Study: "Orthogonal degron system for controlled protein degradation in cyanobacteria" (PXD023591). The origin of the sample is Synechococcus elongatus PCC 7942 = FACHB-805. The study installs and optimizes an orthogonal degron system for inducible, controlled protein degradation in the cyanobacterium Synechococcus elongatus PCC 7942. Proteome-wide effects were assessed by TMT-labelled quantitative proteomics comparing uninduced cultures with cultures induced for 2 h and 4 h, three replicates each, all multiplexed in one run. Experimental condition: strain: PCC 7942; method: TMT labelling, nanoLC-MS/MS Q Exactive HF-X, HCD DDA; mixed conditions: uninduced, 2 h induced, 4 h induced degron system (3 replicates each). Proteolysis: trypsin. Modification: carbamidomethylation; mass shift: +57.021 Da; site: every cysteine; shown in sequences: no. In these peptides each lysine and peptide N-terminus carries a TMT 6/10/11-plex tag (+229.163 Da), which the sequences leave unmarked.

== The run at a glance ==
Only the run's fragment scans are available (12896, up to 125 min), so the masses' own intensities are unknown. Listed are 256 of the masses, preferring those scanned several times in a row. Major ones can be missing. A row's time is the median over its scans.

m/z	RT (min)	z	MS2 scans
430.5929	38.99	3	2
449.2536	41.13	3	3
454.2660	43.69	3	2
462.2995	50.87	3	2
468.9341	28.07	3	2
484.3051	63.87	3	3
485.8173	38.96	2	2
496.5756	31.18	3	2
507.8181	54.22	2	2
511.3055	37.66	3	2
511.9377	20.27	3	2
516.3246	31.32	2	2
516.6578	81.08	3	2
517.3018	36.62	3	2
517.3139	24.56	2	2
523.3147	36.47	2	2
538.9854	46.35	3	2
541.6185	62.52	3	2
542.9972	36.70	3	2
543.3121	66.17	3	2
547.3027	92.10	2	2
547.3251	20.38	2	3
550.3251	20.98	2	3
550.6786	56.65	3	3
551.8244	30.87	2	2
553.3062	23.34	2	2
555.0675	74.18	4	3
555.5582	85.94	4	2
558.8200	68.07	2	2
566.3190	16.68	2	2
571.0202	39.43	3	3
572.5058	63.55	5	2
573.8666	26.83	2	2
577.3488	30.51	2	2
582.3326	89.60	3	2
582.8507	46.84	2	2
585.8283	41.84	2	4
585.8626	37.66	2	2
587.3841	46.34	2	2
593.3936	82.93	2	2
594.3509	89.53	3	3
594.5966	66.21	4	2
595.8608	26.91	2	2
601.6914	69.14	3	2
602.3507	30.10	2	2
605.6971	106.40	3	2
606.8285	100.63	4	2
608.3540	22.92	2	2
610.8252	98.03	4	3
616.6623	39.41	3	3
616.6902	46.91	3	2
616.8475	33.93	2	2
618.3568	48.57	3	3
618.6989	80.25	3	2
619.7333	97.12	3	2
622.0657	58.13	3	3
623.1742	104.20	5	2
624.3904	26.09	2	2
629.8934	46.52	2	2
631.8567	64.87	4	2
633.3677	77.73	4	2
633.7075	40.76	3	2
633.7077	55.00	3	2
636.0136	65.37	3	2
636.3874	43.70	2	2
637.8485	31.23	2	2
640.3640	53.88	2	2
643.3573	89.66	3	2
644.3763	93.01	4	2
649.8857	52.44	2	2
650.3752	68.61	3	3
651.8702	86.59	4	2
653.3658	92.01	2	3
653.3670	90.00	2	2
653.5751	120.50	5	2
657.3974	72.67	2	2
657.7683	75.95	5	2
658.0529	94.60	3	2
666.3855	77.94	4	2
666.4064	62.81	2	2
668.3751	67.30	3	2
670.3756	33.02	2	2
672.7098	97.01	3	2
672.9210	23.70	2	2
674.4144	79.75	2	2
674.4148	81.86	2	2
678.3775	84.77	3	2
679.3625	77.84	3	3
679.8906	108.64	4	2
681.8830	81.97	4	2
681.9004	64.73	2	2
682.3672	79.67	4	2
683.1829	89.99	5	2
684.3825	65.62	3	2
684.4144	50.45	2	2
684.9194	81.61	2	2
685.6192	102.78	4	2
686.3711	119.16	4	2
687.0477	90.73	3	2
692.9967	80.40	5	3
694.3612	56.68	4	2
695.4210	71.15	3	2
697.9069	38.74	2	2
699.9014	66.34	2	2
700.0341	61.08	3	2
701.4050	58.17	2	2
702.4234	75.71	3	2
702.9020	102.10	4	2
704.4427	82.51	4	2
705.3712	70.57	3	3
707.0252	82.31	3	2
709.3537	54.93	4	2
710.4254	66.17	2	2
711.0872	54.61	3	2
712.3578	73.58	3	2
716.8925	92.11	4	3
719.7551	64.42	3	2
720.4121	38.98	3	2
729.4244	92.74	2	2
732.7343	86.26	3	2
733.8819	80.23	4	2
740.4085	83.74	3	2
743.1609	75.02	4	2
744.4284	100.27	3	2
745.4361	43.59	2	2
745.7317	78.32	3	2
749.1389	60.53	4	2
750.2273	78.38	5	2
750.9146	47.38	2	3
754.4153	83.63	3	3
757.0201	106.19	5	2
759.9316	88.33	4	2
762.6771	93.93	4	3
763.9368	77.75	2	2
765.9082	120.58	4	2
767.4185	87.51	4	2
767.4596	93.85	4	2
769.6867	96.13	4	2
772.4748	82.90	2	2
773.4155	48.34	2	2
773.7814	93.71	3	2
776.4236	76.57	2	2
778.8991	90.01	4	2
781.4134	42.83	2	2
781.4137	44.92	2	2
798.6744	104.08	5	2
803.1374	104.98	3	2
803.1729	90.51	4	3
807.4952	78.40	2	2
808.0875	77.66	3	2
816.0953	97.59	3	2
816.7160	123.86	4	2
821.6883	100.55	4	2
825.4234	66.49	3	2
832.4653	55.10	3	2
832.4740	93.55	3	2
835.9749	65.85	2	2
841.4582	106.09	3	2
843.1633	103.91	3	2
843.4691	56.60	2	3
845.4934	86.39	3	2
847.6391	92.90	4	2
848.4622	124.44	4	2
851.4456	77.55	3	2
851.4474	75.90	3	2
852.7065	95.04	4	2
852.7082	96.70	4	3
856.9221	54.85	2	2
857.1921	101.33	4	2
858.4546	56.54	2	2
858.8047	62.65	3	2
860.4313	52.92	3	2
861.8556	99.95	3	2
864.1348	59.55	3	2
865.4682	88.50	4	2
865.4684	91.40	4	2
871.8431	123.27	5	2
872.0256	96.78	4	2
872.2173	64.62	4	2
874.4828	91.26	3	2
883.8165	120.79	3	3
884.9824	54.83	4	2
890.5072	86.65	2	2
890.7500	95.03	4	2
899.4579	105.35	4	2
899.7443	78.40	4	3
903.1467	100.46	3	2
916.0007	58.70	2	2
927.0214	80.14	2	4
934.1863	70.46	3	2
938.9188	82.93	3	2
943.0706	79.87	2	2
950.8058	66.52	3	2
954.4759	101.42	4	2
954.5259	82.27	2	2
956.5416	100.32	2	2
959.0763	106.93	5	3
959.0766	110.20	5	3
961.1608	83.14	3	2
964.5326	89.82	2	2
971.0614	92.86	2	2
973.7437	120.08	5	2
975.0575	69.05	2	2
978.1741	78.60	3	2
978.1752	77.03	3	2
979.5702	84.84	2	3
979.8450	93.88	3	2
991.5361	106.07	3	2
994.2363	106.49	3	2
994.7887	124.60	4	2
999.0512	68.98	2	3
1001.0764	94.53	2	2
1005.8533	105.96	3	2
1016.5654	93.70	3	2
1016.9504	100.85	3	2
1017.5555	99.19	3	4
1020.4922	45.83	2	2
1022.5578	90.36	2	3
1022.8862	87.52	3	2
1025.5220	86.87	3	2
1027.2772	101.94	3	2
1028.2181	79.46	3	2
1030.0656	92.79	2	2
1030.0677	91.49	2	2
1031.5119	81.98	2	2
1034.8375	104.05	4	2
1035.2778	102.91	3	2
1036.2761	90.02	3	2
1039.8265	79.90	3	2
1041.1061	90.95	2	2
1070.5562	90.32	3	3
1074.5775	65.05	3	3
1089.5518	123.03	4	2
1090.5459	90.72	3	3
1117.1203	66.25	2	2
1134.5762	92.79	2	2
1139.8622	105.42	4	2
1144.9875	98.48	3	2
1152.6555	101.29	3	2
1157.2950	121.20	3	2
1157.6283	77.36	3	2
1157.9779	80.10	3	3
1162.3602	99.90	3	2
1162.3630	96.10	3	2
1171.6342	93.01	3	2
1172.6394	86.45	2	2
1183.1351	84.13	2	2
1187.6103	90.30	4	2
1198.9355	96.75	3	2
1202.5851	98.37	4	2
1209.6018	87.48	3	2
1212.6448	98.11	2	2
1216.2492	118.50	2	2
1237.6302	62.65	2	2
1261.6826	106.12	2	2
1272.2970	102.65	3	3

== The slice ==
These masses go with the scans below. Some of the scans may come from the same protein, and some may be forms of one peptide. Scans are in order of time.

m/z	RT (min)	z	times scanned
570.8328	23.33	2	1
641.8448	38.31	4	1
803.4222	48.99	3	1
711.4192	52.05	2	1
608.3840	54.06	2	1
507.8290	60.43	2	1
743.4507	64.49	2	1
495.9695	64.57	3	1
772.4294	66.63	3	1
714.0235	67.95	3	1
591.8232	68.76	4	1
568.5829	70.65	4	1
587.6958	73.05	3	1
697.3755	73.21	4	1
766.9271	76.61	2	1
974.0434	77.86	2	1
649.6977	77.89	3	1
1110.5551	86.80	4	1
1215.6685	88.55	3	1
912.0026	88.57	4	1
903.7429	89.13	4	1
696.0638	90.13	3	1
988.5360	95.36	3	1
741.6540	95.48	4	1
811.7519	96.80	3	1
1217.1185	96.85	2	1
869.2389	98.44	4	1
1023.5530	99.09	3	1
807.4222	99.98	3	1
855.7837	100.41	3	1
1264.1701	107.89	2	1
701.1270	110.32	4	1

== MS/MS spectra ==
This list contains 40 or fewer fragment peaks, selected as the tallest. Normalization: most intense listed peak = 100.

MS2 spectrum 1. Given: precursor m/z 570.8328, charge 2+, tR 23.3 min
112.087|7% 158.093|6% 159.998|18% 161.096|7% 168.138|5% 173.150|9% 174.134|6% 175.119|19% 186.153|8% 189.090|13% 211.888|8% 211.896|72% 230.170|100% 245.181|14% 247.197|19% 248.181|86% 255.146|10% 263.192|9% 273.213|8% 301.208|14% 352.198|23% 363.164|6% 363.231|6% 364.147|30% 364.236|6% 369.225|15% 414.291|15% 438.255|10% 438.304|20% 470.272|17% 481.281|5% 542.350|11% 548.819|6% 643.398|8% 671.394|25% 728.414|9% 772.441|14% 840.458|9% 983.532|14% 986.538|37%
Annotated peaks: 175.119 (y1+), 369.225 (y3+), 470.272 (y4+), 840.458 (y7+), 301.208 (b1+), 414.291 (b2+), 542.350 (b3+), 671.394 (b4+), 772.441 (b5+), 158.093 (y1-NH3+), 255.146 (y2-NH3+), 352.198 (y3-NH3+), 273.213 (a1+), 643.398 (a4+), 112.087 (Imm-R-NH3), 230.170 (cleaved tag)
Shortlist:
* AIQETPPR (prob. 99%)
Source protein: VCBS repeat-containing protein (Synpcc7942_0769, Q31Q68)

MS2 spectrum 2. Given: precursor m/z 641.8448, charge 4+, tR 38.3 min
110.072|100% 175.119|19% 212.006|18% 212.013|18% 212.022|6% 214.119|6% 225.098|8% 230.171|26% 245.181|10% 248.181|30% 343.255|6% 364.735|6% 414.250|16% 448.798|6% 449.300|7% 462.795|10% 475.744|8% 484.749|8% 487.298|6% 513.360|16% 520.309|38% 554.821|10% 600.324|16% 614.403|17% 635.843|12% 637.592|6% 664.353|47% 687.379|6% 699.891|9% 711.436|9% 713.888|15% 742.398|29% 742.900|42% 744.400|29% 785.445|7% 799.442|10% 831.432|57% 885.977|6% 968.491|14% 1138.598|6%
Annotated peaks: 175.119 (y1+), 487.298 (y4+), 687.379 (y6+), 744.400 (y7+), 831.432 (y8+), 968.491 (y9+), 484.749 (y9++), 1138.598 (y11+), 364.735 (b5++), 462.795 (b7++), 520.309 (b8++), 600.324 (b9++), 635.843 (b10++), 664.353 (b11++), 713.888 (b12++), 742.398 (b13++), 475.744 (y9-H2O++), 711.436 (b5-NH3+), 637.592 (precursor-NH3++++), 214.119 (internal VN), 225.098 (internal HS), 110.072 (Imm-H), 230.171 (cleaved tag), 742.900 (b13++ M+1)
Shortlist:
* RTLAGPVDCAGVGLHSGAEVNVR (prob. 99%)
Source protein: UDP-3-O-acyl-N-acetylglucosamine deacetylase (lpxC, Q31PR0)

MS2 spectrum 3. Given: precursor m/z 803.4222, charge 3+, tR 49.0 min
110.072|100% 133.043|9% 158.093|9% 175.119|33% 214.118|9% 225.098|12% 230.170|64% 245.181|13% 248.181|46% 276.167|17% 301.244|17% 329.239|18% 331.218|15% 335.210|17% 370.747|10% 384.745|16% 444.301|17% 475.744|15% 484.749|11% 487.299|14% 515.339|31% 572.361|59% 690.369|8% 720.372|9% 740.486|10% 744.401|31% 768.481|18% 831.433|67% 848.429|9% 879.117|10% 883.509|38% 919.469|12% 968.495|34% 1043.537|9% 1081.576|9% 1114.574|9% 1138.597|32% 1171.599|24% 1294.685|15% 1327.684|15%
Compared with scan 2, this peptide measures about 156.11 Da lighter. Recurring here: scan 2's y1+, y4+, y7+, y8+, y9+, y9++ and y11+.
Annotated peaks: 175.119 (y1+), 487.299 (y4+), 744.401 (y7+), 831.433 (y8+), 968.495 (y9+), 484.749 (y9++), 1081.576 (y10+), 1138.597 (y11+), 1294.685 (y13+), 331.218 (b1+), 444.301 (b2+), 515.339 (b3+), 572.361 (b4+), 768.481 (b6+), 883.509 (b7+), 1043.537 (b8+), 1114.574 (b9+), 1171.599 (b10+), 1327.684 (b12+), 158.093 (y1-NH3+), 475.744 (y9-H2O++), 740.486 (a6+), 214.118 (internal VN), 225.098 (internal HS), 110.072 (Imm-H), 133.043 (Imm-C(cam)), 230.170 (cleaved tag)
Shortlist:
* TLAGPVDCAGVGLHSGAEVNVR (prob. 99%)
Source protein: UDP-3-O-acyl-N-acetylglucosamine deacetylase (lpxC, Q31PR0)

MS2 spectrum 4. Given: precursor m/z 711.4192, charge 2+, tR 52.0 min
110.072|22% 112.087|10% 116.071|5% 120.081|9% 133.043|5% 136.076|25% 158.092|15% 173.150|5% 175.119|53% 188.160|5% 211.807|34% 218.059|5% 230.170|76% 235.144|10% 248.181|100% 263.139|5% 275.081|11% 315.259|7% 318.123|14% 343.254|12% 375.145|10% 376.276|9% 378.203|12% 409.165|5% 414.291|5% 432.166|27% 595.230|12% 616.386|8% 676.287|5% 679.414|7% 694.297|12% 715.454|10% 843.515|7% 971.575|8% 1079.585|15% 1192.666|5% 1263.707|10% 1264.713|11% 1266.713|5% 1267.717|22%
Annotated peaks: 175.119 (y1+), 1079.585 (y9+), 343.254 (b1+), 414.291 (b2+), 616.386 (b4+), 715.454 (b5+), 843.515 (b6+), 971.575 (b7+), 158.092 (y1-NH3+), 315.259 (a1+), 112.087 (Imm-R-NH3), 136.076 (Imm-Y), 230.170 (cleaved tag)
Shortlist:
* LATTVQQIYR (prob. 99%)
Source protein: Aminotransferase (Synpcc7942_2258, Q31KY1)

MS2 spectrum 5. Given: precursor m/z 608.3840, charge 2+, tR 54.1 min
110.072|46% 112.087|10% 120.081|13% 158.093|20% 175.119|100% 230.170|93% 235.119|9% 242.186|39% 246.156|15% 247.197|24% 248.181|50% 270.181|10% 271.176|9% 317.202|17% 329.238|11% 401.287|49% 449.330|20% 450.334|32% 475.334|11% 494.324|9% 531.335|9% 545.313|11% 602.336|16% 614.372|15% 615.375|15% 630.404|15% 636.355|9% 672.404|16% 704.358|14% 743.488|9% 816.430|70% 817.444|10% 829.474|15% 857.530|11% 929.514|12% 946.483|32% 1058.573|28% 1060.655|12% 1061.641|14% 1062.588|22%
Annotated peaks: 175.119 (y1+), 246.156 (y2+), 531.335 (b3+), 630.404 (b4+), 743.488 (b5+), 857.530 (b6+), 158.093 (y1-NH3+), 112.087 (Imm-R-NH3), 230.170 (cleaved tag)
Shortlist:
* TSIVLNIAR (prob. 99%)
Source protein: Replicative DNA helicase (Synpcc7942_1325, Q31NL4)
Further peaks fit a co-eluting peptide: SVEGVDLLR [z=2] - 401.287 (y3+), 545.313 (b3+), 602.336 (b4+), 672.404 (y6+), 816.430 (b6+), 929.514 (b7+)

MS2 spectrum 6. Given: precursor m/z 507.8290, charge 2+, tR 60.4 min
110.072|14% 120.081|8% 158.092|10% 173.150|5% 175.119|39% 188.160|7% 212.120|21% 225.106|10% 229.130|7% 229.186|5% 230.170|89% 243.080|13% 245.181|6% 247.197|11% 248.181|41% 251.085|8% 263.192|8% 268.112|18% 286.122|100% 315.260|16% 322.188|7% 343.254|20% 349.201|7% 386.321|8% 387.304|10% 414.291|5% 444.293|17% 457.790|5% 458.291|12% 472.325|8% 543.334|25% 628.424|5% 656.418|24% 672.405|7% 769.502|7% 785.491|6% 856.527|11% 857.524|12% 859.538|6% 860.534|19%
Annotated peaks: 175.119 (y1+), 472.325 (y4+), 672.405 (y6+), 343.254 (b1+), 414.291 (b2+), 543.334 (b3+), 656.418 (b4+), 769.502 (b5+), 158.092 (y1-NH3+), 229.130 (y2-NH3+), 315.260 (a1+), 628.424 (a4+), 230.170 (cleaved tag)
Shortlist:
* LAELLAR (prob. 99%)
Source protein: ANL23 (Synpcc7942_B2647, Q8KUV6)

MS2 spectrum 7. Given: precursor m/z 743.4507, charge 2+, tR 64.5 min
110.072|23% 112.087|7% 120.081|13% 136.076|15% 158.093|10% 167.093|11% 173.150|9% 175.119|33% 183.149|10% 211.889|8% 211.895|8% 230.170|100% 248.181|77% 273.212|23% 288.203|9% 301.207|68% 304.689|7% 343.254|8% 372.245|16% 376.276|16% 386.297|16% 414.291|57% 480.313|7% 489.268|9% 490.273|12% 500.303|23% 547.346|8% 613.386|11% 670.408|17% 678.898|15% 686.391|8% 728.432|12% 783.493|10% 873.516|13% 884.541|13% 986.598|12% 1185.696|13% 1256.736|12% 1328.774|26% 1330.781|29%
Annotated peaks: 175.119 (y1+), 873.516 (y8+), 986.598 (y9+), 1185.696 (y11+), 301.207 (b1+), 372.245 (b2+), 500.303 (b3+), 613.386 (b4+), 670.408 (b5+), 783.493 (b6+), 884.541 (b7+), 158.093 (y1-NH3+), 273.212 (a1+), 112.087 (Imm-R-NH3), 230.170 (cleaved tag)
Shortlist:
* AAQLGLTLINSR (prob. 99%)
Source protein: Secretion protein HlyD (Synpcc7942_1399, Q31NE0)

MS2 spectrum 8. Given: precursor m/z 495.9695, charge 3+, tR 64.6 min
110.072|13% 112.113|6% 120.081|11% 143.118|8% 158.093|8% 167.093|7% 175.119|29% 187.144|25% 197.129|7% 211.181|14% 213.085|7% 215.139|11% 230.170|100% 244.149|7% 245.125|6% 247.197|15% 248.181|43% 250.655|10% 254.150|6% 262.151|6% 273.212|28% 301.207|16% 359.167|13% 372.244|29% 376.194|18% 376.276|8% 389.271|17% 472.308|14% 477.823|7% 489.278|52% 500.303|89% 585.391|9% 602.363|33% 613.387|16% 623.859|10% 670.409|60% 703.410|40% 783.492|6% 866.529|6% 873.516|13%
Same neutral mass as scan 7, at another charge and at about the same time. The peaks in common include that scan's b1+, b2+, b3+, b4+, b5+, b6+, y1+ and y8+.
Annotated peaks: 175.119 (y1+), 262.151 (y2+), 376.194 (y3+), 489.278 (y4+), 602.363 (y5+), 703.410 (y6+), 873.516 (y8+), 301.207 (b1+), 372.244 (b2+), 500.303 (b3+), 613.387 (b4+), 670.409 (b5+), 783.492 (b6+), 158.093 (y1-NH3+), 245.125 (y2-NH3+), 359.167 (y3-NH3+), 866.529 (b7-H2O+), 273.212 (a1+), 472.308 (a3+), 585.391 (a4+), 187.144 (internal LT-CO), 197.129 (internal LT-H2O), 215.139 (internal LT), 230.170 (cleaved tag)
Shortlist:
* AAQLGLTLINSR (prob. 99%)
Source protein: Secretion protein HlyD (Synpcc7942_1399, Q31NE0)

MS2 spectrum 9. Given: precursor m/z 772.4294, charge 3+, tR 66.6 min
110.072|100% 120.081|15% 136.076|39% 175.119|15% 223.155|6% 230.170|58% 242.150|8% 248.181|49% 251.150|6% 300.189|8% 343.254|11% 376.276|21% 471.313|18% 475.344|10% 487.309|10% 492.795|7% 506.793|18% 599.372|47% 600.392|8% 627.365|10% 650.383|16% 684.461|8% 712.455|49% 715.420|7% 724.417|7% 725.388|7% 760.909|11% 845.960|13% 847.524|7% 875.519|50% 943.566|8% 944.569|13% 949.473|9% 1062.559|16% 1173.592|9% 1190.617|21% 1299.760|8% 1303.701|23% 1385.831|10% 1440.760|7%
Annotated peaks: 949.473 (y8+), 1062.559 (y9+), 1190.617 (y10+), 1303.701 (y11+), 1440.760 (y12+), 343.254 (b1+), 471.313 (b2+), 599.372 (b3+), 712.455 (b4+), 875.519 (b5+), 506.793 (b6++), 627.365 (b8++), 1173.592 (y10-NH3+), 684.461 (a4+), 847.524 (a5+), 223.155 (internal HL-CO), 242.150 (internal QI), 251.150 (internal HL), 110.072 (Imm-H), 120.081 (Imm-F), 136.076 (Imm-Y), 230.170 (cleaved tag)
Shortlist:
* LQQIYHLQLQERPSFVS (prob. 99%)
Source protein: Riboflavin biosynthesis protein RibBA (ribBA, Q31NA7)

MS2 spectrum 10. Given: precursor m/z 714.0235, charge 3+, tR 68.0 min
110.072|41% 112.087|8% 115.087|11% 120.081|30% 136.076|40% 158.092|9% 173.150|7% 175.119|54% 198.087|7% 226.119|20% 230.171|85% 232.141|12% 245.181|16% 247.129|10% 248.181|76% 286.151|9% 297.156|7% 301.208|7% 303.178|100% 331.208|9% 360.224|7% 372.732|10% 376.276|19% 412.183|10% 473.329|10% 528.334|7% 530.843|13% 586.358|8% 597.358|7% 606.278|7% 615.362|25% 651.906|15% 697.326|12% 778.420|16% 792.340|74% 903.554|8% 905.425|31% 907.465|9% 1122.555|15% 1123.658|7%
Annotated peaks: 175.119 (y1+), 232.141 (y2+), 331.208 (y3+), 615.362 (y6+), 778.420 (y7+), 907.465 (y8+), 1122.555 (y11+), 606.278 (b3+), 792.340 (b5+), 905.425 (b6+), 158.092 (y1-NH3+), 112.087 (Imm-R-NH3), 136.076 (Imm-Y), 230.171 (cleaved tag)
Shortlist:
* DCTADLLGSAEYGQVVGR (prob. 99%)
Source protein: Aminotransferase (Synpcc7942_2258, Q31KY1)

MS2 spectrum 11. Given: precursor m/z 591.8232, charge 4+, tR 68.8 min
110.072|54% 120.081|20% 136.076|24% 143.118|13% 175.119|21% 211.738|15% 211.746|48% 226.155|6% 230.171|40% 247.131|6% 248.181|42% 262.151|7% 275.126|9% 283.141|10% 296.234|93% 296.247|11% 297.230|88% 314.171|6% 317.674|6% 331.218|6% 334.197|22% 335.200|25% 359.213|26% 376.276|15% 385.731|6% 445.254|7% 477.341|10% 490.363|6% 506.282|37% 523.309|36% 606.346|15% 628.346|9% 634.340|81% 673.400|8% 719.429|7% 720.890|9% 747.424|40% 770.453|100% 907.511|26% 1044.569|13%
Annotated peaks: 175.119 (y1+), 262.151 (y2+), 673.400 (y6+), 770.453 (y7+), 385.731 (y7++), 907.511 (y8+), 1044.569 (y9+), 359.213 (b1+), 506.282 (b2+), 634.340 (b3+), 747.424 (b4+), 445.254 (y8-H2O++), 331.218 (a1+), 606.346 (a3+), 719.429 (a4+), 247.131 (internal HH-CO), 275.126 (internal HH), 283.141 (internal PGQ), 314.171 (internal LEA), 110.072 (Imm-H), 120.081 (Imm-F), 230.171 (cleaved tag)
Shortlist:
* EFQLLEALM(+15.99)HHPGQILSR (prob. 99%)
Source protein: ANL23 (Synpcc7942_B2647, Q8KUV6)

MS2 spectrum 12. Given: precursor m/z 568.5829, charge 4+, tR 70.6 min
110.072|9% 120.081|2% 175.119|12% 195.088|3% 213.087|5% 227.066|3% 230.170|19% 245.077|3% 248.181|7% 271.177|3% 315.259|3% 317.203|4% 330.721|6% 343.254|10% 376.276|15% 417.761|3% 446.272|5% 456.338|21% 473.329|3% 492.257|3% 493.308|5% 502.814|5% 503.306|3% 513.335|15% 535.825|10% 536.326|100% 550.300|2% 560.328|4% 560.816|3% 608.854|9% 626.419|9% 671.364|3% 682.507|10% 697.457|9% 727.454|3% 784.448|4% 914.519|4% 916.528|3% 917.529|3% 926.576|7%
Annotated peaks: 376.276 (y1+), 513.335 (y2+), 626.419 (y3+), 697.457 (y4+), 417.761 (y5++), 446.272 (y6++), 502.814 (y7++), 560.328 (y8++), 608.854 (y9++), 343.254 (b1+), 456.338 (b2+), 682.507 (b4+), 926.576 (b6+), 315.259 (a1+), 110.072 (Imm-H), 230.170 (cleaved tag)
Shortlist:
* LLLLEDEPDLGHALHK (prob. 99%)
Source protein: ANL23 (Synpcc7942_B2647, Q8KUV6)

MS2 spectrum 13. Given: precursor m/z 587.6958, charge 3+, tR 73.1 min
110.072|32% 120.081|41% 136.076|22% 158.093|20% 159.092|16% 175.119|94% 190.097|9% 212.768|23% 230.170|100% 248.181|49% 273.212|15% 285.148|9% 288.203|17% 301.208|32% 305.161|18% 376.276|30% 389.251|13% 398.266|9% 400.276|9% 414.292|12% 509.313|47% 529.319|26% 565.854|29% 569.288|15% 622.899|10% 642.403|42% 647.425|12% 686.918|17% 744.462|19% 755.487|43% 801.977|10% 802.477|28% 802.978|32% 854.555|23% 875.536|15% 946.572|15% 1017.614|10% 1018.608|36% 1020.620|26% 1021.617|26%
Annotated peaks: 175.119 (y1+), 288.203 (y2+), 389.251 (y3+), 744.462 (y6+), 301.208 (b1+), 414.292 (b2+), 1017.614 (b5+), 509.313 (b5++), 565.854 (b6++), 686.918 (b8++), 158.093 (y1-NH3+), 273.212 (a1+), 230.170 (cleaved tag)
Shortlist:
* AIMKDIIETLR (prob. 99%)
Source protein: Aminotransferase (Synpcc7942_2258, Q31KY1)
Further peaks fit a co-eluting peptide: AVELLVFR [z=2] - 400.276 (b2+), 529.319 (b3+), 642.403 (b4+), 647.425 (y5+), 755.487 (b5+), 854.555 (b6+), 875.536 (y7+)

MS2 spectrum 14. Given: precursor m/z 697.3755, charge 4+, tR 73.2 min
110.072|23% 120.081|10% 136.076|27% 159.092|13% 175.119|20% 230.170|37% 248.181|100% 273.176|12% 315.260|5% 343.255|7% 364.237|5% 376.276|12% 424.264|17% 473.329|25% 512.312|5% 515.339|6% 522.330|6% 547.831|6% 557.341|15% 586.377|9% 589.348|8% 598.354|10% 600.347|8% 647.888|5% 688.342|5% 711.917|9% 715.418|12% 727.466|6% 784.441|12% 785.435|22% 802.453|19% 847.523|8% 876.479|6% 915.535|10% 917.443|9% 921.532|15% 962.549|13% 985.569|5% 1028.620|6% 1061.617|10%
Annotated peaks: 175.119 (y1+), 557.341 (y5+), 785.435 (y7+), 343.255 (b1+), 727.466 (b4+), 364.237 (b4++), 512.312 (b7++), 547.831 (b8++), 598.354 (b9++), 647.888 (b10++), 711.917 (b11++), 876.479 (b14++), 589.348 (b9-H2O++), 315.260 (a1+), 136.076 (Imm-Y), 230.170 (cleaved tag)
Shortlist:
* LRLDPAQATVQVDDYSPMPLTAR (prob. 99%)
Source protein: ANL23 (Synpcc7942_B2647, Q8KUV6)

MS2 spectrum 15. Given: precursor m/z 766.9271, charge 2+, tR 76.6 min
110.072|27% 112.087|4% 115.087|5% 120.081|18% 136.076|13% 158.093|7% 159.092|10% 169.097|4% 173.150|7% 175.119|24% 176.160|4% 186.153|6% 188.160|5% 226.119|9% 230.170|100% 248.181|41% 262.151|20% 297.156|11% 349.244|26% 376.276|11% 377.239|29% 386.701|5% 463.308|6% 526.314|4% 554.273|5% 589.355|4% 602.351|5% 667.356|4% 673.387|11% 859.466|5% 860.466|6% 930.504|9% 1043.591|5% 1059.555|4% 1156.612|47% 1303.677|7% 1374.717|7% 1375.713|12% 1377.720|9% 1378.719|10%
Annotated peaks: 175.119 (y1+), 262.151 (y2+), 860.466 (y7+), 1059.555 (y9+), 1156.612 (y10+), 377.239 (b1+), 602.351 (b3+), 673.387 (b4+), 859.466 (b5+), 930.504 (b6+), 1043.591 (b7+), 158.093 (y1-NH3+), 349.244 (a1+), 226.119 (internal PQ), 297.156 (internal PQA), 554.273 (internal PQAWA), 667.356 (internal PQAWAL), 112.087 (Imm-R-NH3), 120.081 (Imm-F), 159.092 (Imm-W), 230.170 (cleaved tag)
Shortlist:
* FPQAWALVESR (prob. 99%)
Source protein: VCBS repeat-containing protein (Synpcc7942_0769, Q31Q68)

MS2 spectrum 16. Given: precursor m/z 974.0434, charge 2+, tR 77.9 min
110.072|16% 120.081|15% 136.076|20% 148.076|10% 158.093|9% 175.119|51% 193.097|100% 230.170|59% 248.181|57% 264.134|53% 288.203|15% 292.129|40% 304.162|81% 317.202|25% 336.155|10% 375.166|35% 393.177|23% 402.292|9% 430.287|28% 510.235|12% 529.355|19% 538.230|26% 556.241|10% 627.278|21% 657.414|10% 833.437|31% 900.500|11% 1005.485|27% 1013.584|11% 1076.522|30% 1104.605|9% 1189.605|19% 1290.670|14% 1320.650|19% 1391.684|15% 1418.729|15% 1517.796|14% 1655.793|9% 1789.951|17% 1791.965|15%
Annotated peaks: 175.119 (y1+), 288.203 (y2+), 1104.605 (y9+), 1290.670 (y11+), 1418.729 (y12+), 1517.796 (y13+), 317.202 (b1+), 430.287 (b2+), 529.355 (b3+), 657.414 (b4+), 900.500 (b7+), 1013.584 (b8+), 158.093 (y1-NH3+), 402.292 (a2+), 120.081 (Imm-F), 230.170 (cleaved tag)
Shortlist:
* SLVQGEGLFLQEELR (prob. 99%)
Source protein: Riboflavin biosynthesis protein RibBA (ribBA, Q31NA7)

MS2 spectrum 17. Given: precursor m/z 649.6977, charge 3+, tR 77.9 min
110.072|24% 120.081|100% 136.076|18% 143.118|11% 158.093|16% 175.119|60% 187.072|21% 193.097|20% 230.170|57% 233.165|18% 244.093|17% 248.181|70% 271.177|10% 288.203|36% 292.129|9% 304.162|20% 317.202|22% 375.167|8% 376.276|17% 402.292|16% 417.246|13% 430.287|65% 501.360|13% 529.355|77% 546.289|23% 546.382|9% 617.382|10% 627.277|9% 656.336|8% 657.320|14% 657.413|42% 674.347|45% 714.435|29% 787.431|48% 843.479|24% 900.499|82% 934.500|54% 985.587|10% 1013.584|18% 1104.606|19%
Same neutral mass as scan 16, in a different charge state and at about the same time. The peaks in common include scan 16's b2+, b3+, b4+, b7+, b8+, y1+, y2+ and y9+.
Annotated peaks: 175.119 (y1+), 288.203 (y2+), 417.246 (y3+), 546.289 (y4+), 674.347 (y5+), 787.431 (y6+), 934.500 (y7+), 1104.606 (y9+), 317.202 (b1+), 430.287 (b2+), 529.355 (b3+), 657.413 (b4+), 714.435 (b5+), 843.479 (b6+), 900.499 (b7+), 1013.584 (b8+), 158.093 (y1-NH3+), 271.177 (y2-NH3+), 656.336 (y5-H2O+), 657.320 (y5-NH3+), 402.292 (a2+), 501.360 (a3+), 985.587 (a8+), 187.072 (internal GE), 244.093 (internal GEG), 120.081 (Imm-F), 230.170 (cleaved tag)
Shortlist:
* SLVQGEGLFLQEELR (prob. 99%)
Source protein: Riboflavin biosynthesis protein RibBA (ribBA, Q31NA7)

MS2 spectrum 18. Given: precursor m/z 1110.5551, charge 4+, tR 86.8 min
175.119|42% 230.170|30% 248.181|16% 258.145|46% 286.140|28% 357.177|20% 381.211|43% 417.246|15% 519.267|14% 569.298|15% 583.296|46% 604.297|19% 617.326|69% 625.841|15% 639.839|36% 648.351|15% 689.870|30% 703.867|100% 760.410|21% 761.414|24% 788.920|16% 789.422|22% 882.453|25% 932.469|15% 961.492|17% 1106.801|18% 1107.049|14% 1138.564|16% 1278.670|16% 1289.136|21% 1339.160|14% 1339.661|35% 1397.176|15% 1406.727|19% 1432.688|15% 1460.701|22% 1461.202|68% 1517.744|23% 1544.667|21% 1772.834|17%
Annotated peaks: 175.119 (y1+), 417.246 (y3+), 617.326 (y5+), 932.469 (y8+), 1339.160 (y24++), 1460.701 (y27++), 761.414 (b4+), 381.211 (b4++), 519.267 (b6++), 583.296 (b7++), 1278.670 (b8+), 639.839 (b8++), 1406.727 (b9+), 703.867 (b9++), 760.410 (b10++), 788.920 (b11++), 357.177 (internal IGAD), 230.170 (cleaved tag), 789.422 (b11++ M+1), 1339.661 (y24++ M+1), 1461.202 (y27++ M+1)
Shortlist:
* YRPDFEQLQIGADTGMLLFSRPCNPTGNVISDAELER (prob. 90%)
Source protein: Aminotransferase (Synpcc7942_2258, Q31KY1)

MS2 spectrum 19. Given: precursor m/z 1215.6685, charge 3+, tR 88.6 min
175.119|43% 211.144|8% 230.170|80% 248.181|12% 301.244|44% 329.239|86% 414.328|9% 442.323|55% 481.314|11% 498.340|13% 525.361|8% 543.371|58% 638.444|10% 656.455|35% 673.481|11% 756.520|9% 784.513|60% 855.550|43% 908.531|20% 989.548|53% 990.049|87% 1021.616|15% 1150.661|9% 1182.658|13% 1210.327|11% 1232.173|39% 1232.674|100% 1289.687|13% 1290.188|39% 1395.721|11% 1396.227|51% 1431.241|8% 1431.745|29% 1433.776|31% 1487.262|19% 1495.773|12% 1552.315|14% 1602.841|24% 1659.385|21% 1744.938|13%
Annotated peaks: 175.119 (y1+), 498.340 (y4+), 908.531 (y8+), 1021.616 (y9+), 1150.661 (y10+), 1433.776 (y13+), 989.548 (y17++), 1232.173 (y22++), 1289.687 (y23++), 1395.721 (y25++), 1431.241 (y26++), 329.239 (b1+), 442.323 (b2+), 543.371 (b3+), 656.455 (b4+), 784.513 (b5+), 855.550 (b6+), 1182.658 (b9+), 481.314 (y4-NH3+), 525.361 (b3-H2O+), 638.444 (b4-H2O+), 301.244 (a1+), 414.328 (a2+), 756.520 (a5+), 211.144 (internal IP), 230.170 (cleaved tag), 990.049 (y17++ M+1), 1232.674 (y22++ M+1), 1290.188 (y23++ M+1)
Shortlist:
* VITLQAPDDGIVTDFQIRPGEEIPANQPLLR (prob. 99%)
Source protein: Secretion protein HlyD (Synpcc7942_1399, Q31NE0)

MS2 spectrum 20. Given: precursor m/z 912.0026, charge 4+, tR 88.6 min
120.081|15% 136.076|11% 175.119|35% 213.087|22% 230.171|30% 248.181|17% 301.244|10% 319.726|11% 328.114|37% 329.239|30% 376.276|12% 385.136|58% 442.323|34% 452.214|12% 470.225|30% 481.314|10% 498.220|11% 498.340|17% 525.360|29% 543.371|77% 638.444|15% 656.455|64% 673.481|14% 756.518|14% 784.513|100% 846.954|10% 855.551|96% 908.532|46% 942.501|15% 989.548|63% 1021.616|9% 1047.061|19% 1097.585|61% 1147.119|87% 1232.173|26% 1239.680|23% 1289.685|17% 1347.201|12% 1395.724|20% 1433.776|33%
The same neutral mass as scan 19, in a different charge state and at about the same time. Shared peaks include scan 19's y4+, y8+, y9+, y13+, y17++, y22++, y23++ and y25++.
Annotated peaks: 175.119 (y1+), 498.340 (y4+), 908.532 (y8+), 1021.616 (y9+), 1433.776 (y13+), 989.548 (y17++), 1047.061 (y18++), 1097.585 (y19++), 1147.119 (y20++), 1232.173 (y22++), 1289.685 (y23++), 1347.201 (y24++), 1395.724 (y25++), 329.239 (b1+), 442.323 (b2+), 543.371 (b3+), 656.455 (b4+), 784.513 (b5+), 855.551 (b6+), 1239.680 (b10+), 481.314 (y4-NH3+), 525.360 (b3-H2O+), 638.444 (b4-H2O+), 301.244 (a1+), 756.518 (a5+), 213.087 (internal PD), 328.114 (internal PDD), 385.136 (internal PDDG), 498.220 (internal PDDGI), 120.081 (Imm-F), 230.171 (cleaved tag)
Shortlist:
* VITLQAPDDGIVTDFQIRPGEEIPANQPLLR (prob. 99%)
Source protein: Secretion protein HlyD (Synpcc7942_1399, Q31NE0)

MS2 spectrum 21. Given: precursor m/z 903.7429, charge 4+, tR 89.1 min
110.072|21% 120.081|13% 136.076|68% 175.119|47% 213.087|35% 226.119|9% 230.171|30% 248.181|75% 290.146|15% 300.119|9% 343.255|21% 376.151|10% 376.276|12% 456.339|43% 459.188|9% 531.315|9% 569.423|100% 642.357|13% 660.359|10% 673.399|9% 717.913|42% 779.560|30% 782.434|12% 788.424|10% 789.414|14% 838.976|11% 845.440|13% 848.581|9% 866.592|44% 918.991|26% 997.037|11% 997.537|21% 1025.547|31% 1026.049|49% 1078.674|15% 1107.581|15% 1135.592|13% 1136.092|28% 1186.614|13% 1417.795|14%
Annotated peaks: 175.119 (y1+), 642.357 (y5+), 717.913 (y13++), 782.434 (y14++), 838.976 (y15++), 918.991 (y16++), 997.037 (y18++), 1025.547 (y19++), 1135.592 (y21++), 845.440 (y23+++), 343.255 (b1+), 456.339 (b2+), 569.423 (b3+), 779.560 (b5+), 866.592 (b6+), 1078.674 (b8+), 1417.795 (y13-NH3+), 848.581 (b6-H2O+), 213.087 (internal PD), 226.119 (internal PQ), 300.119 (internal SPD), 376.151 (internal PDY), 136.076 (Imm-Y), 230.171 (cleaved tag), 997.537 (y18++ M+1), 1026.049 (y19++ M+1), 1136.092 (y21++ M+1)
Shortlist:
* ILLPLSPDYTGYGGVCLEPQAVVAARPQIER (prob. 99%)
Source protein: Aminotransferase (Synpcc7942_2258, Q31KY1)

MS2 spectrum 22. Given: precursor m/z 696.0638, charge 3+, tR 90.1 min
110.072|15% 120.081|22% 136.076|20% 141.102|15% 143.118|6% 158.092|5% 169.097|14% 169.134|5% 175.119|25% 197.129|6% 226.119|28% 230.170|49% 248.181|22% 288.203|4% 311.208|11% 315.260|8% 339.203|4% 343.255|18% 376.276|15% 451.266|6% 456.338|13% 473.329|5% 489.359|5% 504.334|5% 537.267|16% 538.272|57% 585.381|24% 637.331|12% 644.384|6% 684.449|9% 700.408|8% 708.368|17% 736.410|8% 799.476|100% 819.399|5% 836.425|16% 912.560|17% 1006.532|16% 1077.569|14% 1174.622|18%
Annotated peaks: 175.119 (y1+), 288.203 (y2+), 451.266 (y3+), 637.331 (y5+), 708.368 (y6+), 836.425 (y7+), 1006.532 (y9+), 1077.569 (y10+), 1174.622 (y11+), 343.255 (b1+), 456.338 (b2+), 585.381 (b3+), 684.449 (b4+), 799.476 (b5+), 912.560 (b6+), 158.092 (y1-NH3+), 819.399 (y7-NH3+), 315.260 (a1+), 141.102 (internal PA-CO), 169.097 (internal PA), 226.119 (internal PAG), 339.203 (internal IPAG), 136.076 (Imm-Y), 230.170 (cleaved tag)
Shortlist:
* LLEVDIPAGIQAGEYLR (prob. 99%)
Source protein: Chaperone protein DnaJ (dnaJ, P50026)

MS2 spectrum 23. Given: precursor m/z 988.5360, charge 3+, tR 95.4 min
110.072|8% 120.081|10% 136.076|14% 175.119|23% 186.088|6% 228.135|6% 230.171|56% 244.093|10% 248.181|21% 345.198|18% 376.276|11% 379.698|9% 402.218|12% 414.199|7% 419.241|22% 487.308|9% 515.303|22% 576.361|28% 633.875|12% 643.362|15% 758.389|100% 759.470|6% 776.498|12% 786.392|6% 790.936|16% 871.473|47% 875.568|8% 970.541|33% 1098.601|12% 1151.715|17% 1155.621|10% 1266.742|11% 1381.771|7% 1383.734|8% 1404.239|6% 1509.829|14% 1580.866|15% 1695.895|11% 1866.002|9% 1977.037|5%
Annotated peaks: 175.119 (y1+), 419.241 (y3+), 776.498 (y4+), 875.568 (y5+), 1151.715 (y7+), 576.361 (y7++), 1266.742 (y8+), 633.875 (y8++), 1381.771 (y9+), 1509.829 (y11+), 1580.866 (y12+), 790.936 (y12++), 1695.895 (y13+), 1866.002 (y15+), 345.198 (b1+), 402.218 (b2+), 515.303 (b3+), 643.362 (b4+), 758.389 (b5+), 871.473 (b6+), 970.541 (b7+), 1098.601 (b8+), 1155.621 (b9+), 1383.734 (b11+), 759.470 (y4-NH3+), 1977.037 (y16-NH3+), 487.308 (a3+), 186.088 (internal QG), 228.135 (internal VQ), 244.093 (internal QD), 414.199 (internal GLQD), 120.081 (Imm-F), 136.076 (Imm-Y), 230.171 (cleaved tag)
Shortlist:
* DGLQDLVQGLDAGADDYLVKPFR (prob. 99%)
Source protein: ANL23 (Synpcc7942_B2647, Q8KUV6)

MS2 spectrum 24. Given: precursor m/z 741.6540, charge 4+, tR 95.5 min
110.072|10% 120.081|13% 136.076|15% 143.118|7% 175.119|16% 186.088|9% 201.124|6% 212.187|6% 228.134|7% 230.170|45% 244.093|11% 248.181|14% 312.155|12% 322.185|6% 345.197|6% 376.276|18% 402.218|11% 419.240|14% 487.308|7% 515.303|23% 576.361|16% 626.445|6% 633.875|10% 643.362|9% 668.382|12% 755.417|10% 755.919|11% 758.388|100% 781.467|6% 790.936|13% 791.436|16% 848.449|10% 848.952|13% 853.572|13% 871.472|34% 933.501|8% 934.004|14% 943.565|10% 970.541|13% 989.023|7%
Same neutral mass as scan 23, in a different charge state and at about the same time. Shared peaks include that scan's b5+, b6+, b7+, y1+, y3+, y7++, y8++ and y12++.
Annotated peaks: 175.119 (y1+), 322.185 (y2+), 419.240 (y3+), 576.361 (y7++), 633.875 (y8++), 755.417 (y11++), 790.936 (y12++), 848.449 (y13++), 933.501 (y15++), 345.197 (b1+), 402.218 (b2+), 515.303 (b3+), 643.362 (b4+), 758.388 (b5+), 871.472 (b6+), 970.541 (b7+), 989.023 (y16-NH3++), 487.308 (a3+), 186.088 (internal QG), 228.134 (internal VQ), 244.093 (internal QD), 120.081 (Imm-F), 136.076 (Imm-Y), 230.170 (cleaved tag), 755.919 (y11++ M+1), 791.436 (y12++ M+1), 848.952 (y13++ M+1), 934.004 (y15++ M+1)
Shortlist:
* DGLQDLVQGLDAGADDYLVKPFR (prob. 99%)
Source protein: ANL23 (Synpcc7942_B2647, Q8KUV6)

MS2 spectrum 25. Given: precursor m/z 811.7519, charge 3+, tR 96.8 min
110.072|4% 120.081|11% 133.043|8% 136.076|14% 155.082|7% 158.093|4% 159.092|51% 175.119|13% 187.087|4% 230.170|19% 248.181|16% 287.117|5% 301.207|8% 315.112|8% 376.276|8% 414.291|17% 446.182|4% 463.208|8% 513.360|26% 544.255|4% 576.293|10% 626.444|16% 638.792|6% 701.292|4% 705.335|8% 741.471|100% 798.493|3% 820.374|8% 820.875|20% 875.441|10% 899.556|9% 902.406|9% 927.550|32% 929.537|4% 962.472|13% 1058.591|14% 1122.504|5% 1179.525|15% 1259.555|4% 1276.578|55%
Annotated peaks: 175.119 (y1+), 463.208 (y3+), 576.293 (y4+), 705.335 (y5+), 875.441 (y7+), 962.472 (y8+), 1122.504 (y9+), 1179.525 (y10+), 1276.578 (y11+), 638.792 (y11++), 301.207 (b1+), 414.291 (b2+), 513.360 (b3+), 626.444 (b4+), 741.471 (b5+), 927.550 (b6+), 1058.591 (b7+), 158.093 (y1-NH3+), 446.182 (y3-NH3+), 1259.555 (y11-NH3+), 899.556 (a6+), 155.082 (internal PG), 315.112 (internal PGC), 133.043 (Imm-C(cam)), 159.092 (Imm-W), 230.170 (cleaved tag)
Shortlist:
* ALVLDWMVPGCSGLEICQR (prob. 99%)
Source protein: ANL23 (Synpcc7942_B2647, Q8KUV6)

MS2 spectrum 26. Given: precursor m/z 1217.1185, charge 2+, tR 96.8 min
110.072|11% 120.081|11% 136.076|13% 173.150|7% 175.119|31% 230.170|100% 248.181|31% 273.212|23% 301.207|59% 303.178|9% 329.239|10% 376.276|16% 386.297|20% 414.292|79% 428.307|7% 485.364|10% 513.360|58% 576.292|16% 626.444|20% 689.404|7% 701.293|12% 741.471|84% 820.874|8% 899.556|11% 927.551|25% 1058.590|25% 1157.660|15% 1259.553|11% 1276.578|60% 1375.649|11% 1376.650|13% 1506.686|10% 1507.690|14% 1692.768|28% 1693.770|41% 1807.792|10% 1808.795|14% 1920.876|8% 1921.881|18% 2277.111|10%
Same neutral mass as scan 25, at another charge and at about the same time. Shared peaks include that scan's b3+, b4+, b5+, b6+, b7+, y1+, y4+ and y11+.
Annotated peaks: 175.119 (y1+), 303.178 (y2+), 576.292 (y4+), 1276.578 (y11+), 1375.649 (y12+), 1506.686 (y13+), 1692.768 (y14+), 1807.792 (y15+), 1920.876 (y16+), 301.207 (b1+), 414.292 (b2+), 513.360 (b3+), 626.444 (b4+), 741.471 (b5+), 927.551 (b6+), 1058.590 (b7+), 1157.660 (b8+), 1259.553 (y11-NH3+), 273.212 (a1+), 386.297 (a2+), 485.364 (a3+), 899.556 (a6+), 230.170 (cleaved tag), 1376.650 (y12+ M+1), 1507.690 (y13+ M+1), 1693.770 (y14+ M+1), 1808.795 (y15+ M+1)
Shortlist:
* ALVLDWMVPGCSGLEICQR (prob. 99%)
Source protein: ANL23 (Synpcc7942_B2647, Q8KUV6)

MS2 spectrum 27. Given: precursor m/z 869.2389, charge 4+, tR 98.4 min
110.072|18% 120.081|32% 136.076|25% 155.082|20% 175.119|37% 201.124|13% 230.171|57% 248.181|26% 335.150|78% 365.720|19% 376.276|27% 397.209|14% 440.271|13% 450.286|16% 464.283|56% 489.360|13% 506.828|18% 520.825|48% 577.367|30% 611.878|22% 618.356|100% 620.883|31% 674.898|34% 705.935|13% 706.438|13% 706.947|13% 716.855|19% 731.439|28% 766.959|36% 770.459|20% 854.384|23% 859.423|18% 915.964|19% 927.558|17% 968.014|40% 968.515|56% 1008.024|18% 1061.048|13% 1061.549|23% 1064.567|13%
Annotated peaks: 175.119 (y1+), 335.150 (y2+), 854.384 (y6+), 968.014 (y14++), 1061.048 (y16++), 927.558 (b6+), 464.283 (b6++), 520.825 (b7++), 577.367 (b8++), 620.883 (b9++), 705.935 (b11++), 770.459 (b12++), 611.878 (b9-H2O++), 155.082 (internal PG), 201.124 (internal LS), 397.209 (internal LGEP), 136.076 (Imm-Y), 230.171 (cleaved tag), 706.438 (b11++ M+1), 968.515 (y14++ M+1), 1061.549 (y16++ M+1)
Shortlist:
* RQAITQLLSLGEPGIEVLKDYLQDCR (prob. 90%)
Source protein: GUN4-like domain-containing protein (Synpcc7942_1883, Q31M06)

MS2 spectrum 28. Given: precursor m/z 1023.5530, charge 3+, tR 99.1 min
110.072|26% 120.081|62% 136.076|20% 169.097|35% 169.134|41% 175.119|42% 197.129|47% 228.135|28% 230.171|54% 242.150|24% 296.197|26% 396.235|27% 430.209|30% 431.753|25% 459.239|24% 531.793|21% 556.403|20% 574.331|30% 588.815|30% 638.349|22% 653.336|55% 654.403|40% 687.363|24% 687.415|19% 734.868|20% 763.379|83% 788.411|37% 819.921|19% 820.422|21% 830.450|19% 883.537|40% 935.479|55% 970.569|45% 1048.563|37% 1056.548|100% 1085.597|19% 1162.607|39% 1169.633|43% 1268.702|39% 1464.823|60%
Annotated peaks: 175.119 (y1+), 830.450 (y6+), 1056.548 (y8+), 1169.633 (y9+), 1268.702 (y10+), 1464.823 (y12+), 687.363 (b5+), 788.411 (b6+), 935.479 (b7+), 1048.563 (b8+), 1162.607 (b9+), 296.197 (internal PVV), 120.081 (Imm-F), 230.171 (cleaved tag)
Shortlist:
* SGQGQTFINLSAGNPVVLPEVEQLWR (prob. 90%)
Source protein: Aminotransferase (Synpcc7942_2258, Q31KY1)

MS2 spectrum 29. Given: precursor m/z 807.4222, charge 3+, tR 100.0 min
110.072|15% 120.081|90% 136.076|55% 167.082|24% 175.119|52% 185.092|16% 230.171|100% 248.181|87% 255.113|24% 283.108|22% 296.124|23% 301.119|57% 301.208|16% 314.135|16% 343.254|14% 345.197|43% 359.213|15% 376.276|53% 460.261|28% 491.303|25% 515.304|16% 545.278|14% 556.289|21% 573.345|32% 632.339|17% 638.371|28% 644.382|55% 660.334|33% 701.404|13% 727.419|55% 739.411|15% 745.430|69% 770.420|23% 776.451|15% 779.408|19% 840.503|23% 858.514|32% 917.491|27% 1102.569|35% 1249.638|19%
Annotated peaks: 175.119 (y1+), 556.289 (y4+), 770.420 (y6+), 917.491 (y7+), 1102.569 (y9+), 1249.638 (y10+), 359.213 (b1+), 460.261 (b2+), 573.345 (b3+), 644.382 (b4+), 745.430 (b5+), 858.514 (b6+), 727.419 (b5-H2O+), 840.503 (b6-H2O+), 167.082 (internal PS-H2O), 185.092 (internal PS), 296.124 (internal PSE-H2O), 314.135 (internal PSE), 120.081 (Imm-F), 136.076 (Imm-Y), 230.171 (cleaved tag)
Shortlist:
* ETIATLPSEFGQFTIFAYR (prob. 90%)
Source protein: Riboflavin biosynthesis protein RibBA (ribBA, Q31NA7)

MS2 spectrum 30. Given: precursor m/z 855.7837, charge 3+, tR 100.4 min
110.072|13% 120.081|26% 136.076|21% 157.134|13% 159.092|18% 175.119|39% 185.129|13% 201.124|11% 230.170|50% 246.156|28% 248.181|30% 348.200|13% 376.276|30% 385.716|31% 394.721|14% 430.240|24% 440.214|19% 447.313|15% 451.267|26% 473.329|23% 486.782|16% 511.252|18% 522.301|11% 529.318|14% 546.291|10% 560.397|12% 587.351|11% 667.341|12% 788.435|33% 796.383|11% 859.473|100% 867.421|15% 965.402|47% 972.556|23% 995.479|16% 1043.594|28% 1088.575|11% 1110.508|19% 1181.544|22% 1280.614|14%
Annotated peaks: 175.119 (y1+), 451.267 (y3+), 667.341 (y5+), 796.383 (y6+), 867.421 (y7+), 995.479 (y8+), 1110.508 (y9+), 1181.544 (y10+), 1280.614 (y11+), 529.318 (b3+), 788.435 (b6+), 859.473 (b7+), 972.556 (b8+), 1043.594 (b9+), 157.134 (internal LA-CO), 185.129 (internal LA), 136.076 (Imm-Y), 230.170 (cleaved tag)
Shortlist:
* DLATTGAIAIEVADQAETDYLR (prob. 99%)
Source protein: Secretion protein HlyD (Synpcc7942_1399, Q31NE0)

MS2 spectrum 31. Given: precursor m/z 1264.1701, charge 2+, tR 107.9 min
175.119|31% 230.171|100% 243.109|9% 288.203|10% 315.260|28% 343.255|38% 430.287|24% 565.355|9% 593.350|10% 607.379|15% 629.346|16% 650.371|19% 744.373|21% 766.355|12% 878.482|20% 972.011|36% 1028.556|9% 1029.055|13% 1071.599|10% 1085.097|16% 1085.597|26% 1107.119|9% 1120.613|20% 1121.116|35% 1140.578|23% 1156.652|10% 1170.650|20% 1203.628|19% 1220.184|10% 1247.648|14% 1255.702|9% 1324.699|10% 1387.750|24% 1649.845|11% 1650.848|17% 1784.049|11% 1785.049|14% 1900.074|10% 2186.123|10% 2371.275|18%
Annotated peaks: 175.119 (y1+), 1203.628 (y10+), 1387.750 (y12+), 1649.845 (y14+), 343.255 (b1+), 430.287 (b2+), 593.350 (b3+), 650.371 (b4+), 878.482 (b6+), 1140.578 (b8+), 1324.699 (b10+), 315.260 (a1+), 565.355 (a3+), 230.171 (cleaved tag), 1650.848 (y14+ M+1)
Shortlist:
* LSYGIDFDLAPIGNQWFSVR (prob. 90%)
Source protein: UDP-3-O-acyl-N-acetylglucosamine deacetylase (lpxC, Q31PR0)

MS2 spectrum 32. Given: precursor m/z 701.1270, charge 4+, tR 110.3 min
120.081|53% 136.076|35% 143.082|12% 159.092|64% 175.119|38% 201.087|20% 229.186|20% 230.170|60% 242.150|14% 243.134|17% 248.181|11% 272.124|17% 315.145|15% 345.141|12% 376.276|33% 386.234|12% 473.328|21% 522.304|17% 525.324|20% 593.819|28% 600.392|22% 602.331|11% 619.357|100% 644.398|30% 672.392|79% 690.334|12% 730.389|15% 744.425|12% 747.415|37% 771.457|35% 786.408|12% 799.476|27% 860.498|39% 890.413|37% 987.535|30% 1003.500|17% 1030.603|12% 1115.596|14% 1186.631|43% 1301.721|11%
Annotated peaks: 175.119 (y1+), 522.304 (y4+), 619.357 (y5+), 747.415 (y6+), 860.498 (y7+), 1030.603 (y9+), 1301.721 (y12+), 525.324 (b3+), 672.392 (b4+), 771.457 (b5+), 987.535 (b7+), 1115.596 (b8+), 1186.631 (b9+), 602.331 (y5-NH3+), 730.389 (y6-NH3+), 644.398 (a4+), 143.082 (internal AA), 201.087 (internal AE), 242.150 (internal LQ), 272.124 (internal AAE), 315.145 (internal WQ), 345.141 (internal TDQ), 120.081 (Imm-F), 159.092 (Imm-W), 230.170 (cleaved tag)
Shortlist:
* PPTFVTDQAWQAAEAVLQPSFIR (prob. 99%)
Source protein: Uncharacterized protein (Synpcc7942_0955, Q31PN4)

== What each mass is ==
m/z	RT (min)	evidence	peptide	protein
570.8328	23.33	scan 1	AIQETPPR	VCBS repeat-containing protein (Q31Q68)
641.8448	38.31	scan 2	RTLAGPVDCAGVGLHSGAEVNVR	lpxC
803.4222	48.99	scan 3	TLAGPVDCAGVGLHSGAEVNVR	lpxC
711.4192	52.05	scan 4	LATTVQQIYR	Aminotransferase (Q31KY1)
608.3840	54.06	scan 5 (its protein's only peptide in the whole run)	TSIVLNIAR	Replicative DNA helicase (Q31NL4) (rests on one peptide)
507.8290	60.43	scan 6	LAELLAR	ANL23 (Q8KUV6)
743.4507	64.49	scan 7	AAQLGLTLINSR	Secretion protein HlyD (Q31NE0)
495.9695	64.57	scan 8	AAQLGLTLINSR	Secretion protein HlyD (Q31NE0)
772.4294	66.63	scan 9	LQQIYHLQLQERPSFVS	ribBA
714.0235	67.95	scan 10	DCTADLLGSAEYGQVVGR	Aminotransferase (Q31KY1)
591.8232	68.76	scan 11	EFQLLEALM(+15.99)HHPGQILSR	ANL23 (Q8KUV6)
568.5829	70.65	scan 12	LLLLEDEPDLGHALHK	ANL23 (Q8KUV6)
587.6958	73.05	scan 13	AIMKDIIETLR	Aminotransferase (Q31KY1)
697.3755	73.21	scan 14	LRLDPAQATVQVDDYSPMPLTAR	ANL23 (Q8KUV6)
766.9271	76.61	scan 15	FPQAWALVESR	VCBS repeat-containing protein (Q31Q68)
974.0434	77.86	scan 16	SLVQGEGLFLQEELR	ribBA
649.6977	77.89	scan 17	SLVQGEGLFLQEELR	ribBA
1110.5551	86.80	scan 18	YRPDFEQLQIGADTGMLLFSRPCNPTGNVISDAELER	Aminotransferase (Q31KY1)
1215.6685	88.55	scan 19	VITLQAPDDGIVTDFQIRPGEEIPANQPLLR	Secretion protein HlyD (Q31NE0)
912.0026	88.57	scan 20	VITLQAPDDGIVTDFQIRPGEEIPANQPLLR	Secretion protein HlyD (Q31NE0)
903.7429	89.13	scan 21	ILLPLSPDYTGYGGVCLEPQAVVAARPQIER	Aminotransferase (Q31KY1)
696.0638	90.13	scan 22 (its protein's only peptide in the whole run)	LLEVDIPAGIQAGEYLR	dnaJ (rests on one peptide)
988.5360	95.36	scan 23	DGLQDLVQGLDAGADDYLVKPFR	ANL23 (Q8KUV6)
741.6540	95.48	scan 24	DGLQDLVQGLDAGADDYLVKPFR	ANL23 (Q8KUV6)
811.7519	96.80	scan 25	ALVLDWMVPGCSGLEICQR	ANL23 (Q8KUV6)
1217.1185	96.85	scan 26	ALVLDWMVPGCSGLEICQR	ANL23 (Q8KUV6)
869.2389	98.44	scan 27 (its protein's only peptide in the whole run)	RQAITQLLSLGEPGIEVLKDYLQDCR	GUN4-like domain-containing protein (Q31M06) (rests on one peptide)
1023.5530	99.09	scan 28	SGQGQTFINLSAGNPVVLPEVEQLWR	Aminotransferase (Q31KY1)
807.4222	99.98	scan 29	ETIATLPSEFGQFTIFAYR	ribBA
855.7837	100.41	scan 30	DLATTGAIAIEVADQAETDYLR	Secretion protein HlyD (Q31NE0)
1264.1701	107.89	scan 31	LSYGIDFDLAPIGNQWFSVR	lpxC
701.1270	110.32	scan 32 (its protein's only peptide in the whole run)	PPTFVTDQAWQAAEAVLQPSFIR	Uncharacterized protein (Q31PN4) (rests on one peptide)

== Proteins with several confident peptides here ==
- Scans 1 and 15: 2 peptides of VCBS repeat-containing protein (Synpcc7942_0769, Q31Q68). These scans cover residues 213-220 and 241-251 of its 300 residues.
- Scans 2, 3 and 31: 3 peptides of UDP-3-O-acyl-N-acetylglucosamine deacetylase (lpxC, Q31PR0). These scans cover residues 8-30 and 157-176 of its 284 residues.
- Scans 4, 10, 13, 18, 21 and 28: 6 peptides of Aminotransferase (Synpcc7942_2258, Q31KY1). These scans cover residues 21-75, 135-165, 173-209 and 412-421 of its 427 residues.
- Scans 6, 11, 12, 14, 23, 24, 25 and 26: 6 peptides of ANL23 (Synpcc7942_B2647, Q8KUV6). These scans cover residues 3-18, 47-65, 82-111 and 132-172 of its 224 residues.
- Scans 7, 8, 19, 20 and 30: 3 peptides of Secretion protein HlyD (Synpcc7942_1399, Q31NE0). These scans cover residues 35-65, 152-173 and 194-205 of its 384 residues.
- Scans 9, 16, 17 and 29: 3 peptides of Riboflavin biosynthesis protein RibBA (ribBA, Q31NA7). These scans cover residues 217-235, 438-452 and 545-561 of its 561 residues.